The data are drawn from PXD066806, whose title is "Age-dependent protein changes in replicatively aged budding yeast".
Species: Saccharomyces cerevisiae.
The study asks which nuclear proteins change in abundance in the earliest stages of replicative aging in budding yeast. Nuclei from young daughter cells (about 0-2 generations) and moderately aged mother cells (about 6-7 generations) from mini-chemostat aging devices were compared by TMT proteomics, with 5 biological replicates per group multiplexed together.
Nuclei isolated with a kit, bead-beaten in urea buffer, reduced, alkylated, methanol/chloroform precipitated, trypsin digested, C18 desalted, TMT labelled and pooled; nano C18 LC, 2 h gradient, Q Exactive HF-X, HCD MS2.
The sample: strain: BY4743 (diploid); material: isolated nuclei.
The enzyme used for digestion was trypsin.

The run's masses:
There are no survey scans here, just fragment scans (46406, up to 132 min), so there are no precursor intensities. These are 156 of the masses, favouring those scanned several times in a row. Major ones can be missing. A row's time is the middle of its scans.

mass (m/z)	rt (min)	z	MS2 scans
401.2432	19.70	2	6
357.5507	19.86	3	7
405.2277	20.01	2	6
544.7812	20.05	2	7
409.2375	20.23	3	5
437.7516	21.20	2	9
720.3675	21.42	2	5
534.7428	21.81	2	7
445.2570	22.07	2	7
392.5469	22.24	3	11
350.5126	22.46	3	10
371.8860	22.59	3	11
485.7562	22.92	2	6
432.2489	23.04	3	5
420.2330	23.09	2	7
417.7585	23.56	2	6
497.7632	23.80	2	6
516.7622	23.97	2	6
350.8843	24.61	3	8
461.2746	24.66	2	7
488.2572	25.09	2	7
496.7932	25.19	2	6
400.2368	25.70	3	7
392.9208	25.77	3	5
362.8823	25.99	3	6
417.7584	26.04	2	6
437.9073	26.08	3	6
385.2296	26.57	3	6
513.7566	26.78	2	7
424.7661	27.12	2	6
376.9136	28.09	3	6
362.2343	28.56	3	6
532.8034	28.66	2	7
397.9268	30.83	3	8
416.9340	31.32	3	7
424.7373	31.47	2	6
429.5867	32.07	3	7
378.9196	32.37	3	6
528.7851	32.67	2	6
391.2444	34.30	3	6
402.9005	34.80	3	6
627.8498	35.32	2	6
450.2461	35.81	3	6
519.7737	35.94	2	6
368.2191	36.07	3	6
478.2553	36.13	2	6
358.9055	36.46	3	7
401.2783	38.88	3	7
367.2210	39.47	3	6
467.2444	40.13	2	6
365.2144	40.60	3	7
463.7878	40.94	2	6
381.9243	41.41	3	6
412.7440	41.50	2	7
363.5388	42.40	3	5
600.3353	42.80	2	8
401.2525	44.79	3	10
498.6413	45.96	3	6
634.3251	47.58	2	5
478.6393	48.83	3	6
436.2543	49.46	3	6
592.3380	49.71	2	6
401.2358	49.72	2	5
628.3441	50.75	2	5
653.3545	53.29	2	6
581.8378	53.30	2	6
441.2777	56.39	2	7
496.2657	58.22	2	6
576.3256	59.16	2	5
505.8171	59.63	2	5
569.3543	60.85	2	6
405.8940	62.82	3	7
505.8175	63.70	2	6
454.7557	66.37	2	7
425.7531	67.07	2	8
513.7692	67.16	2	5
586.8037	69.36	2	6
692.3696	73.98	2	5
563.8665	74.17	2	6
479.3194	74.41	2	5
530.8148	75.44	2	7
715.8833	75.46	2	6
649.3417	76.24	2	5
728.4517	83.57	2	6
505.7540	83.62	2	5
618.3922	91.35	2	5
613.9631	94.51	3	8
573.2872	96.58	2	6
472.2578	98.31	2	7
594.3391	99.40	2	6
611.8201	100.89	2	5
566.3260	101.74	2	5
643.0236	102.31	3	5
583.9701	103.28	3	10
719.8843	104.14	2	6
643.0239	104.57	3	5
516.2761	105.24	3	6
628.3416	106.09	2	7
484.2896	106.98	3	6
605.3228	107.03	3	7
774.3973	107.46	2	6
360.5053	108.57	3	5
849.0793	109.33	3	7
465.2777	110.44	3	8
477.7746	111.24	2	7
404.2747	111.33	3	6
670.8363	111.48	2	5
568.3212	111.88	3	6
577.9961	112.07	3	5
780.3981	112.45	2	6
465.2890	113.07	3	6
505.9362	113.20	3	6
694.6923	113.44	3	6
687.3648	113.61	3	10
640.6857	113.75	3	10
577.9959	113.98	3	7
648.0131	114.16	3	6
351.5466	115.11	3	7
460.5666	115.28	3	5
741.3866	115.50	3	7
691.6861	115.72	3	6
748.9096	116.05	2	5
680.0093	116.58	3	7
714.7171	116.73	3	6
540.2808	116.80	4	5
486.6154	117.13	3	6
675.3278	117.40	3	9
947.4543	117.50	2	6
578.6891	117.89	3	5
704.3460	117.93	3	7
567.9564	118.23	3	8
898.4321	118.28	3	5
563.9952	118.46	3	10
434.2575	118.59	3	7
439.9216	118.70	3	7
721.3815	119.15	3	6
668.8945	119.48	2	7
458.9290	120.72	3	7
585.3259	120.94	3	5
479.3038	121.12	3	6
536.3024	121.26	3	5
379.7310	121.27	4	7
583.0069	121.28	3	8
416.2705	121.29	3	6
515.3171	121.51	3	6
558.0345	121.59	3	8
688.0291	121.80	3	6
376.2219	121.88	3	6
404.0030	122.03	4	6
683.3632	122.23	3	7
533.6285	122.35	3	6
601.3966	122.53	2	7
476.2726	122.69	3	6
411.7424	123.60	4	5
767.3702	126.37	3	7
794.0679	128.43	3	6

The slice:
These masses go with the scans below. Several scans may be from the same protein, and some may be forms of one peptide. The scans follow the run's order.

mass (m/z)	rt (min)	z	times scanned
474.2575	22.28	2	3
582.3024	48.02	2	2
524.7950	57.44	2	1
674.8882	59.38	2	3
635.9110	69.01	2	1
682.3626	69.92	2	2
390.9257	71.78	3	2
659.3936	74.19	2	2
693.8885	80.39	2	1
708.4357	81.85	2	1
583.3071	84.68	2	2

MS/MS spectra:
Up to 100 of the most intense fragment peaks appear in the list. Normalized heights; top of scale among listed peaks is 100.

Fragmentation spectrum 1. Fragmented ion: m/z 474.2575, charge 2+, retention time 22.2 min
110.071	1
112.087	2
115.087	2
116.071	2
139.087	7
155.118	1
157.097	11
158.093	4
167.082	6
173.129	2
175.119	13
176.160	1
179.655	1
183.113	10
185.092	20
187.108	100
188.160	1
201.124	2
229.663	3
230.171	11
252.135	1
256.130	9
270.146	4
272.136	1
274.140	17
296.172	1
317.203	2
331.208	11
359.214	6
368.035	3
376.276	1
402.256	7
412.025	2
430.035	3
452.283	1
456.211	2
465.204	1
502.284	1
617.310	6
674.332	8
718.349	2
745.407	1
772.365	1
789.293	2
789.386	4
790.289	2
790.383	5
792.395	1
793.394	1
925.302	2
Sequence: (+229.16)-SAGGN(+0.98)GVR (prob. 0.98)
Peaks accounted for: 175.119 = y1 | 331.208 = y3 | 252.135 = y5^2+ | 317.203 = b1 | 502.284 = b4 | 617.310 = b5 | 674.332 = b6 | 158.093 = y1-NH3 | 112.087 = imm R-NH3 | 230.171 = whole tag

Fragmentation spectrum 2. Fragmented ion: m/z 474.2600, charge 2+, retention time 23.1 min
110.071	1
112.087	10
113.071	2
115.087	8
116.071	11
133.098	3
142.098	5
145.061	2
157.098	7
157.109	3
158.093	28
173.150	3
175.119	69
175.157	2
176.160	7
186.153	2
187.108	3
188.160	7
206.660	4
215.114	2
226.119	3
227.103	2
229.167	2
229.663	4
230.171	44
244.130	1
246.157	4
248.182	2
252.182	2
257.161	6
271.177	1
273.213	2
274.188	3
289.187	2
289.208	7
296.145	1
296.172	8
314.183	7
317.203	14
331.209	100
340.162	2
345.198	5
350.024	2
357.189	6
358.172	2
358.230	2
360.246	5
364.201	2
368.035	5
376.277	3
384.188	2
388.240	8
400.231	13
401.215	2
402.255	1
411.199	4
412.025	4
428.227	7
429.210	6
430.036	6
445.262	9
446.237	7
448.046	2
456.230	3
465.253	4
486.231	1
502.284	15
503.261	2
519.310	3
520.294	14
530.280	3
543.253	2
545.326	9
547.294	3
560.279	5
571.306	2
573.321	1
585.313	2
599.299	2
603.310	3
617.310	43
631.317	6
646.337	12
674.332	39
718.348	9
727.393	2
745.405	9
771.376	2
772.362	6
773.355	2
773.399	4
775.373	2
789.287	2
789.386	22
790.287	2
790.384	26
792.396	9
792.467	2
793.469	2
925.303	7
Same precursor as scan 1. The peaks in common include that scan's b1, b4, b5, b6, y1 and y3.
Sequence: (+229.16)-SAGGN(+0.98)GVR (prob. 0.99)
Peaks accounted for: 175.119 = y1 | 274.188 = y2 | 331.209 = y3 | 446.237 = y4 | 503.261 = y5 | 560.279 = y6 | 631.317 = y7 | 317.203 = b1 | 388.240 = b2 | 445.262 = b3 | 502.284 = b4 | 617.310 = b5 | 674.332 = b6 | 773.399 = b7 | 157.109 = y1-H2O | 158.093 = y1-NH3 | 257.161 = y2-NH3 | 314.183 = y3-NH3 | 428.227 = y4-H2O | 429.210 = y4-NH3 | 486.231 = y5-NH3 | 543.253 = y6-NH3 | 599.299 = b5-H2O | 289.208 = a1 | 360.246 = a2 | 646.337 = a6 | 745.405 = a7 | 465.253 = prec-H2O^2+ | 157.098 = int. GV | 112.087 = imm R-NH3 | 230.171 = whole tag

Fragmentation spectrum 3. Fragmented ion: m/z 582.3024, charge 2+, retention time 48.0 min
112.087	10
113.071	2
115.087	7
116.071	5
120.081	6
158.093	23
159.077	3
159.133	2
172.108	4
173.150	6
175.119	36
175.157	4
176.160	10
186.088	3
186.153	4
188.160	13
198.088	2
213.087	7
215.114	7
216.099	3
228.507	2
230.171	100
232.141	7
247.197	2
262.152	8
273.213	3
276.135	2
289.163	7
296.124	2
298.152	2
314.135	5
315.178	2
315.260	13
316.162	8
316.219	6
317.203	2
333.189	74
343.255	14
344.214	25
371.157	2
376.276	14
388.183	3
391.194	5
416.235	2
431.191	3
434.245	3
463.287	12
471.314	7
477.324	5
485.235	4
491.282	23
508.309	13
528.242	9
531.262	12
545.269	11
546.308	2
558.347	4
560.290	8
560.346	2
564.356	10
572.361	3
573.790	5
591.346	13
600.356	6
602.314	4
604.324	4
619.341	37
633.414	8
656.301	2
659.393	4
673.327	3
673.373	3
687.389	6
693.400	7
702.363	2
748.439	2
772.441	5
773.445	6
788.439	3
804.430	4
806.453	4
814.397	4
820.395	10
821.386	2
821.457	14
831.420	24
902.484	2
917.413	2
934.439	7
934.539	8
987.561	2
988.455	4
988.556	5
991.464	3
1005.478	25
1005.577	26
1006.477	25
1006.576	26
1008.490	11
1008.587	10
Sequence: (+229.16)-NFQPDTGR (prob. 0.99)
Peaks accounted for: 175.119 = y1 | 232.141 = y2 | 333.189 = y3 | 545.269 = y5 | 673.327 = y6 | 820.395 = y7 | 344.214 = b1 | 491.282 = b2 | 619.341 = b3 | 831.420 = b5 | 158.093 = y1-NH3 | 215.114 = y2-NH3 | 315.178 = y3-H2O | 316.162 = y3-NH3 | 431.191 = y4-NH3 | 216.099 = y4-NH3^2+ | 528.242 = y5-NH3 | 656.301 = y6-NH3 | 602.314 = b3-NH3 | 814.397 = b5-NH3 | 316.219 = a1 | 463.287 = a2 | 591.346 = a3 | 573.790 = prec-NH3^2+ | 296.124 = int. PDT-H2O | 314.135 = int. PDT | 371.157 = int. PDTG | 112.087 = imm R-NH3 | 120.081 = imm F | 230.171 = whole tag

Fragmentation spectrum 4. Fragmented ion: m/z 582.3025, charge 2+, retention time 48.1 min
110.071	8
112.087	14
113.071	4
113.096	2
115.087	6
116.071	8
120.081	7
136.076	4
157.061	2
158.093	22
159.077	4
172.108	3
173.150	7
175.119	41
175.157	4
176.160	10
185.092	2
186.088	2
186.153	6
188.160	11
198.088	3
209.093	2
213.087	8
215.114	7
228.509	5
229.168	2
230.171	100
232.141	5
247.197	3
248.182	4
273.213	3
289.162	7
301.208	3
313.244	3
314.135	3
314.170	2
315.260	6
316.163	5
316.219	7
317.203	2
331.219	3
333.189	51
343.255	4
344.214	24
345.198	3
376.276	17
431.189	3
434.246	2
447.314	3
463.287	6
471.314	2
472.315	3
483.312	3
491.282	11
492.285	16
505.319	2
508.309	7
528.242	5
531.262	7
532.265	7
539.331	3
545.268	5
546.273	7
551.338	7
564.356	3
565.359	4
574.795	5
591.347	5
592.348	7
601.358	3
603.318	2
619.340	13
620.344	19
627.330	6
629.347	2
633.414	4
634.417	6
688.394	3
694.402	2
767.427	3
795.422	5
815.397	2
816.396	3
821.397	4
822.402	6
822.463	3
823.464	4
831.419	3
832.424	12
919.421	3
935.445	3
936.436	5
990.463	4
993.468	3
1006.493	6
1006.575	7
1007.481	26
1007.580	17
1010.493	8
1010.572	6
The same precursor as scan 3 and at about the same time. Shared peaks include that scan's b1, b2, b3, b5, y1, y2, y3 and y5.
Sequence: (+229.16)-NFQPDTGR (prob. 0.95)
Peaks accounted for: 175.119 = y1 | 232.141 = y2 | 333.189 = y3 | 545.268 = y5 | 344.214 = b1 | 491.282 = b2 | 619.340 = b3 | 831.419 = b5 | 158.093 = y1-NH3 | 215.114 = y2-NH3 | 316.163 = y3-NH3 | 431.189 = y4-NH3 | 528.242 = y5-NH3 | 316.219 = a1 | 463.287 = a2 | 591.347 = a3 | 314.135 = int. PDT | 112.087 = imm R-NH3 | 120.081 = imm F | 230.171 = whole tag

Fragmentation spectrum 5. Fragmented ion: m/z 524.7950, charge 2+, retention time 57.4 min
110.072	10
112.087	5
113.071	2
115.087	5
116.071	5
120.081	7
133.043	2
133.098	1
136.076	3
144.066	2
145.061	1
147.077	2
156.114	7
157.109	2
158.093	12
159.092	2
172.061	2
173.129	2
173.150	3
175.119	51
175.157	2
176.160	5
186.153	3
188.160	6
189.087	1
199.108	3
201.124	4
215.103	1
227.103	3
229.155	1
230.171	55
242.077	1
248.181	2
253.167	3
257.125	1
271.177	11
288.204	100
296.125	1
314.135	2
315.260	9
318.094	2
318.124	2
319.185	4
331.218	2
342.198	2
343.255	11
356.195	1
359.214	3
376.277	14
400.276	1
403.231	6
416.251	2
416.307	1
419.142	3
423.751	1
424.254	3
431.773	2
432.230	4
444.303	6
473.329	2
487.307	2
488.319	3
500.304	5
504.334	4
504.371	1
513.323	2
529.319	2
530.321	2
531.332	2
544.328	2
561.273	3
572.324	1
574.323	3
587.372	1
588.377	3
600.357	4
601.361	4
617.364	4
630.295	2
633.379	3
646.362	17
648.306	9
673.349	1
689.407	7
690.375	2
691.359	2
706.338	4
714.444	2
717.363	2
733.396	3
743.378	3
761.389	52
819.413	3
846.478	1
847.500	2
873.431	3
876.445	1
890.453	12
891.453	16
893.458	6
Sequence: (+229.16)-LTSDDIR (prob. 0.90)
Peaks accounted for: 175.119 = y1 | 288.204 = y2 | 403.231 = y3 | 706.338 = y6 | 343.255 = b1 | 444.303 = b2 | 531.332 = b3 | 646.362 = b4 | 761.389 = b5 | 157.109 = y1-H2O | 158.093 = y1-NH3 | 271.177 = y2-NH3 | 513.323 = b3-H2O | 743.378 = b5-H2O | 315.260 = a1 | 416.307 = a2 | 733.396 = a5 | 189.087 = int. TS | 318.094 = int. SDD | 419.142 = int. TSDD | 112.087 = imm R-NH3 | 230.171 = whole tag

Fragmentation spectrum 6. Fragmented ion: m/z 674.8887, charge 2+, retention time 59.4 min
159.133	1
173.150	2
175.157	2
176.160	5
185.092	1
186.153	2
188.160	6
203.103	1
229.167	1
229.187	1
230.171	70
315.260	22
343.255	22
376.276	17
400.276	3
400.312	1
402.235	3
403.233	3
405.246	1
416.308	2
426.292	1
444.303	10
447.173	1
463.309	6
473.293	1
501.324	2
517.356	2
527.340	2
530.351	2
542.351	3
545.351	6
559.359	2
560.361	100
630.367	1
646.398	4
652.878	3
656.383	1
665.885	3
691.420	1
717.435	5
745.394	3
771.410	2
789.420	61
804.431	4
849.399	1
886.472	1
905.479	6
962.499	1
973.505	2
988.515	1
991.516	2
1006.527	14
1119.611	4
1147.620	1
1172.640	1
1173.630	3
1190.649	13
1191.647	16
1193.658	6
Sequence: (+229.16)-ITTEDPSK(+229.16) (prob. 0.99)
Peaks accounted for: 376.276 = y1 | 463.309 = y2 | 560.361 = y3 | 804.431 = y5 | 905.479 = y6 | 1006.527 = y7 | 343.255 = b1 | 444.303 = b2 | 545.351 = b3 | 789.420 = b5 | 886.472 = b6 | 973.505 = b7 | 542.351 = y3-H2O | 988.515 = y7-H2O | 426.292 = b2-H2O | 527.340 = b3-H2O | 656.383 = b4-H2O | 771.410 = b5-H2O | 315.260 = a1 | 416.308 = a2 | 517.356 = a3 | 665.885 = prec-H2O^2+ | 185.092 = int. PS | 203.103 = int. TT | 447.173 = int. TTED | 230.171 = whole tag

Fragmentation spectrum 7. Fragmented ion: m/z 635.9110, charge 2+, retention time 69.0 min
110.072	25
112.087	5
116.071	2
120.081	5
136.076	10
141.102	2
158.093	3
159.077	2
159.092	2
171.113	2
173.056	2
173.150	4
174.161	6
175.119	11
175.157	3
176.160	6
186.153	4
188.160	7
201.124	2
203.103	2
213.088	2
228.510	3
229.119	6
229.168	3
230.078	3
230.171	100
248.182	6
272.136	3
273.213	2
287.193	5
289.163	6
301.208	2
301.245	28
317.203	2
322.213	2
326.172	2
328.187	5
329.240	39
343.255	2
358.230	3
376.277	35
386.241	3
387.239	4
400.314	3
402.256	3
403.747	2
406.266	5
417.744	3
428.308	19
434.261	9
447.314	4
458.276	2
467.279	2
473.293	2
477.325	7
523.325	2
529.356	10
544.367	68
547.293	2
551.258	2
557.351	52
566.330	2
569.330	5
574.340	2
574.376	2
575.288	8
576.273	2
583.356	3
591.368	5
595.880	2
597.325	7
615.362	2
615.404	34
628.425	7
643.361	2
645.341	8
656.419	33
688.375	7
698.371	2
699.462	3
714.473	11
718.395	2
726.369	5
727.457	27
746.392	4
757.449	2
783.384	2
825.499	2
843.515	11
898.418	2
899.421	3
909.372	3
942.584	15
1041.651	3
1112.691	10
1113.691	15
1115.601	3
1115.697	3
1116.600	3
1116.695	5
Sequence: (+229.16)-VVEVAPAK(+229.16) (prob. 0.99)
Peaks accounted for: 376.277 = y1 | 447.314 = y2 | 544.367 = y3 | 615.404 = y4 | 714.473 = y5 | 843.515 = y6 | 942.584 = y7 | 329.240 = b1 | 428.308 = b2 | 557.351 = b3 | 656.419 = b4 | 727.457 = b5 | 825.499 = y6-H2O | 301.245 = a1 | 400.314 = a2 | 529.356 = a3 | 628.425 = a4 | 699.462 = a5 | 171.113 = int. VA | 201.124 = int. VE-CO | 229.119 = int. VE | 328.187 = int. VEV | 230.171 = whole tag

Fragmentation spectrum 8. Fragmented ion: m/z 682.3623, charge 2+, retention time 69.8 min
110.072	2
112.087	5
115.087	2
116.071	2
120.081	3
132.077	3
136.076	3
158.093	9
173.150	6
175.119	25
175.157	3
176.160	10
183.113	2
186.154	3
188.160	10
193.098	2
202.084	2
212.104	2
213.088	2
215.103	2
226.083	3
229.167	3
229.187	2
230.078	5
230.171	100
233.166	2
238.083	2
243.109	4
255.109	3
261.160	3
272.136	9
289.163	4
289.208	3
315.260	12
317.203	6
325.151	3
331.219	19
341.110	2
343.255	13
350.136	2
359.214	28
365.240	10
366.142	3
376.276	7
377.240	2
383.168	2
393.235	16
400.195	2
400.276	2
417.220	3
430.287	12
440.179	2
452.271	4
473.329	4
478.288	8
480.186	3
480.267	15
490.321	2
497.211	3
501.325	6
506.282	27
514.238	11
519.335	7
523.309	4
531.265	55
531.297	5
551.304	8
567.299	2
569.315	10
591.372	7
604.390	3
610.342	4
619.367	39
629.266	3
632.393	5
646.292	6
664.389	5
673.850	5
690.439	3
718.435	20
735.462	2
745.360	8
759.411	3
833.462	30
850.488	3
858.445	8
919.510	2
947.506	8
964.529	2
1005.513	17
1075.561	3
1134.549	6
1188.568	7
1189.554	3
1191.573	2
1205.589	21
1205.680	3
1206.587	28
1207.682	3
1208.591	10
Sequence: (+229.16)-EFLVDNQNR (prob. 0.99)
Peaks accounted for: 175.119 = y1 | 289.163 = y2 | 417.220 = y3 | 531.265 = y4 | 646.292 = y5 | 745.360 = y6 | 858.445 = y7 | 1005.513 = y8 | 359.214 = b1 | 506.282 = b2 | 619.367 = b3 | 718.435 = b4 | 833.462 = b5 | 947.506 = b6 | 1075.561 = b7 | 158.093 = y1-NH3 | 272.136 = y2-NH3 | 400.195 = y3-NH3 | 514.238 = y4-NH3 | 629.266 = y5-NH3 | 331.219 = a1 | 478.288 = a2 | 591.372 = a3 | 690.439 = a4 | 919.510 = a6 | 673.850 = prec-NH3^2+ | 202.084 = int. DN-CO | 215.103 = int. VD | 230.078 = int. DN | 233.166 = int. FL-CO | 243.109 = int. NQ | 261.160 = int. FL | 112.087 = imm R-NH3 | 120.081 = imm F | 230.171 = whole tag

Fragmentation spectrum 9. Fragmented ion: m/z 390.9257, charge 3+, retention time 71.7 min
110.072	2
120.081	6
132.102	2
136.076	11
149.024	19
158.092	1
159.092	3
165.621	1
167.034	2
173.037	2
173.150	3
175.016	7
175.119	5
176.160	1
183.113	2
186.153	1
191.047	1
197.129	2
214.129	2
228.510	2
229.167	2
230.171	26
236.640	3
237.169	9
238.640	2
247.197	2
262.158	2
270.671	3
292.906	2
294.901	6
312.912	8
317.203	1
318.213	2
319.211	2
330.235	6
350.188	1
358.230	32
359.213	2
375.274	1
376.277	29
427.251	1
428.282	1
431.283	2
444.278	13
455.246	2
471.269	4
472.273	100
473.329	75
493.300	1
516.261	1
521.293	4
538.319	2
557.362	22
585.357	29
Sequence: unknown

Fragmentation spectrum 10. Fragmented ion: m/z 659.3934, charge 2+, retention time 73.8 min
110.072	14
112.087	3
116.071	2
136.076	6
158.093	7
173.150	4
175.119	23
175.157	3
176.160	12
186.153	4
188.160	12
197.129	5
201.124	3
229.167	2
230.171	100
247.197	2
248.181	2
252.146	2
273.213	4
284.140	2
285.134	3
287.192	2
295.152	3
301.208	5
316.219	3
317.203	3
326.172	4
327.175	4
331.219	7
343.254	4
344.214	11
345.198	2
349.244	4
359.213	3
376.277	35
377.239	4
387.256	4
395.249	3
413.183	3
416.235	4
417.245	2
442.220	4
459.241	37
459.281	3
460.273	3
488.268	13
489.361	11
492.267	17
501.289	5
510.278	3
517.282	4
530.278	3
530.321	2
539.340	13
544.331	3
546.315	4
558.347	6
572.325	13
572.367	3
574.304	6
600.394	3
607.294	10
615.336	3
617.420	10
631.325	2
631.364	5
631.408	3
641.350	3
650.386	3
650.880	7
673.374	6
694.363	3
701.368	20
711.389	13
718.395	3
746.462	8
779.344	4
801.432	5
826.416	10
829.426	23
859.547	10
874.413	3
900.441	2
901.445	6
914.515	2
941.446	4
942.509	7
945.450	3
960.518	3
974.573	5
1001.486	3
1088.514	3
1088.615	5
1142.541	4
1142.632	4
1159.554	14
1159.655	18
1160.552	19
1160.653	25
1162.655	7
Sequence: (+229.16)-NDLEQLK(+229.16) (prob. 0.99)
Peaks accounted for: 376.277 = y1 | 489.361 = y2 | 617.420 = y3 | 746.462 = y4 | 859.547 = y5 | 974.573 = y6 | 344.214 = b1 | 459.241 = b2 | 572.325 = b3 | 701.368 = b4 | 829.426 = b5 | 942.509 = b6 | 600.394 = y3-NH3 | 316.219 = a1 | 544.331 = a3 | 673.374 = a4 | 801.432 = a5 | 914.515 = a6 | 650.386 = prec-H2O^2+ | 650.880 = prec-NH3^2+ | 230.171 = whole tag

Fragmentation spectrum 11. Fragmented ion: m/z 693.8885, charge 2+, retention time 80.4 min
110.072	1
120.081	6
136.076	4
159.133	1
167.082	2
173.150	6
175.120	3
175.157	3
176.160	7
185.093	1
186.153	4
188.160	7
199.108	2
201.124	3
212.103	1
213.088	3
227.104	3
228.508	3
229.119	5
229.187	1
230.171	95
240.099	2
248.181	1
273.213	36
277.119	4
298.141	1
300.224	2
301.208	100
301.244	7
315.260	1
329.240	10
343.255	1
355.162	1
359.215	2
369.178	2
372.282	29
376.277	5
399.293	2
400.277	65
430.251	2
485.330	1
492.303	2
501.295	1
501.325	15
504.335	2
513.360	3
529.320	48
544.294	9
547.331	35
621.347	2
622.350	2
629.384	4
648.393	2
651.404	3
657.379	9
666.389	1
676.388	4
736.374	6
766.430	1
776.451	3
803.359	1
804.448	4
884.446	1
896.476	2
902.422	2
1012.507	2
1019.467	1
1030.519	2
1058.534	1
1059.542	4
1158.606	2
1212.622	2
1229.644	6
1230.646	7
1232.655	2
Sequence: (+229.16)-VYEDFQK(+229.16) (prob. 0.90)
Peaks accounted for: 376.277 = y1 | 504.335 = y2 | 651.404 = y3 | 766.430 = y4 | 1058.534 = y6 | 329.240 = b1 | 492.303 = b2 | 621.347 = b3 | 736.374 = b4 | 301.244 = a1 | 120.081 = imm F | 136.076 = imm Y | 230.171 = whole tag

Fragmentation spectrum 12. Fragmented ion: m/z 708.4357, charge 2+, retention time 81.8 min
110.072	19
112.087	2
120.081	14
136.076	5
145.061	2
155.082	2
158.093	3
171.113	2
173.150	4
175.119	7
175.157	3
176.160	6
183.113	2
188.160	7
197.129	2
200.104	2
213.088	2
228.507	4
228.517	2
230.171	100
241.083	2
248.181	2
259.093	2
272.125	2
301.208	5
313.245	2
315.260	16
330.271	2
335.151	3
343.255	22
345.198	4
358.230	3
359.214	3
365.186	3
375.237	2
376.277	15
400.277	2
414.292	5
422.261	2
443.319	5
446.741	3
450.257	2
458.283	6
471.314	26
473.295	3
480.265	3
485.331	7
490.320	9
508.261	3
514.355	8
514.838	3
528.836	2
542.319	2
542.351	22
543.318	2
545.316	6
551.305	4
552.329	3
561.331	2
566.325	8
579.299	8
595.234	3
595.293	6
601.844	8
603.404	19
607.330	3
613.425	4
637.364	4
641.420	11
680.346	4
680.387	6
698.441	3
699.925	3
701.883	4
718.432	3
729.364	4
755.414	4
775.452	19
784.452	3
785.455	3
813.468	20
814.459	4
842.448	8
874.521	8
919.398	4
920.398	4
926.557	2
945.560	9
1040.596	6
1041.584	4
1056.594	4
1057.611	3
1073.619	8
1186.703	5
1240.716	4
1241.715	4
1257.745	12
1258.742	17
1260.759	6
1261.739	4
Sequence: (+229.16)-LQAVGDLNK(+229.16) (prob. 0.99)
Peaks accounted for: 376.277 = y1 | 490.320 = y2 | 603.404 = y3 | 718.432 = y4 | 775.452 = y5 | 874.521 = y6 | 945.560 = y7 | 1073.619 = y8 | 343.255 = b1 | 471.314 = b2 | 542.351 = b3 | 641.420 = b4 | 698.441 = b5 | 813.468 = b6 | 926.557 = b7 | 1040.596 = b8 | 473.295 = y2-NH3 | 1056.594 = y8-NH3 | 315.260 = a1 | 443.319 = a2 | 514.355 = a3 | 613.425 = a4 | 699.925 = prec-NH3^2+ | 272.125 = int. VGD | 230.171 = whole tag

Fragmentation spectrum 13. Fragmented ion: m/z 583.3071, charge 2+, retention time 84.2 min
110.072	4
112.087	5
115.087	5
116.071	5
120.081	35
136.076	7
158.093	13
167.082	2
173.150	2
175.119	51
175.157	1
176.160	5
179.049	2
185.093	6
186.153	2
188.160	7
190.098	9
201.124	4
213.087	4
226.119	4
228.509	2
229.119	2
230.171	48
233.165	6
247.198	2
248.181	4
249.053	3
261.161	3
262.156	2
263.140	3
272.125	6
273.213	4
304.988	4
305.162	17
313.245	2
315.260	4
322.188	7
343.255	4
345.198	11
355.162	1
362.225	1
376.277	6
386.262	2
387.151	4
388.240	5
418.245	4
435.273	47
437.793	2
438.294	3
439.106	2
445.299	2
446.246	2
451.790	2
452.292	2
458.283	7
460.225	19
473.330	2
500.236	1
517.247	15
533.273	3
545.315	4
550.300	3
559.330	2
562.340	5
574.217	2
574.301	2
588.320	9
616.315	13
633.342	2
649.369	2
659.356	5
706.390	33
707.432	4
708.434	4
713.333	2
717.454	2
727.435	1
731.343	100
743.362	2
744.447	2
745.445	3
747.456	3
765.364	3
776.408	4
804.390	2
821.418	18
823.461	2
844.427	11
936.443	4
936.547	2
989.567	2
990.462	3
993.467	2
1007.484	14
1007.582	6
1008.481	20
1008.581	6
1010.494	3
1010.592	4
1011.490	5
Sequence: (+229.16)-DN(+0.98)GVDIFR (prob. 0.99)
Peaks accounted for: 175.119 = y1 | 322.188 = y2 | 435.273 = y3 | 550.300 = y4 | 649.369 = y5 | 706.390 = y6 | 821.418 = y7 | 345.198 = b1 | 460.225 = b2 | 517.247 = b3 | 616.315 = b4 | 731.343 = b5 | 844.427 = b6 | 158.093 = y1-NH3 | 305.162 = y2-NH3 | 418.245 = y3-NH3 | 533.273 = y4-NH3 | 804.390 = y7-NH3 | 713.333 = b5-H2O | 588.320 = a4 | 574.301 = prec-H2O^2+ | 201.124 = int. DI-CO | 229.119 = int. DI | 233.165 = int. IF-CO | 261.161 = int. IF | 272.125 = int. N(+0.98)GV | 387.151 = int. N(+0.98)GVD | 112.087 = imm R-NH3 | 120.081 = imm F | 230.171 = whole tag

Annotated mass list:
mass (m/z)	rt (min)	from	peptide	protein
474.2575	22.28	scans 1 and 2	(+229.16)-SAGGN(+0.98)GVR	PYC2 (or a close relative)
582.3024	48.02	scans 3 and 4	(+229.16)-NFQPDTGR	PYC2 (or a close relative)
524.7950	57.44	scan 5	(+229.16)-LTSDDIR	PYC2
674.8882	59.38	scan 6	(+229.16)-ITTEDPSK(+229.16)	PYC2
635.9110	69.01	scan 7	(+229.16)-VVEVAPAK(+229.16)	PYC2 (or a close relative)
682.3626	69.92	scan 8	(+229.16)-EFLVDNQNR	PYC2 (or a close relative)
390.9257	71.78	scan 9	not assigned	-
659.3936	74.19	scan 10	(+229.16)-NDLEQLK(+229.16)	PYC2 (or a close relative)
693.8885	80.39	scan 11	(+229.16)-VYEDFQK(+229.16)	PYC2 (or a close relative)
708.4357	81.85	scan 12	(+229.16)-LQAVGDLNK(+229.16)	PYC2 (or a close relative)
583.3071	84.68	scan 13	(+229.16)-DN(+0.98)GVDIFR	PYC2 (or a close relative)

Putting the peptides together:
- Scans 1, 2, 3, 4, 5, 6, 7, 8, 10, 11, 12 and 13: 10 peptides of Pyruvate carboxylase 2 (PYC2, P32327). These scans cover residues 259-266, 296-304, 363-378, 384-391, 663-670, 676-682, 917-923, 1007-1013 and 1053-1061 of its 1180 residues. 8 of the peptides could also come from a close relative.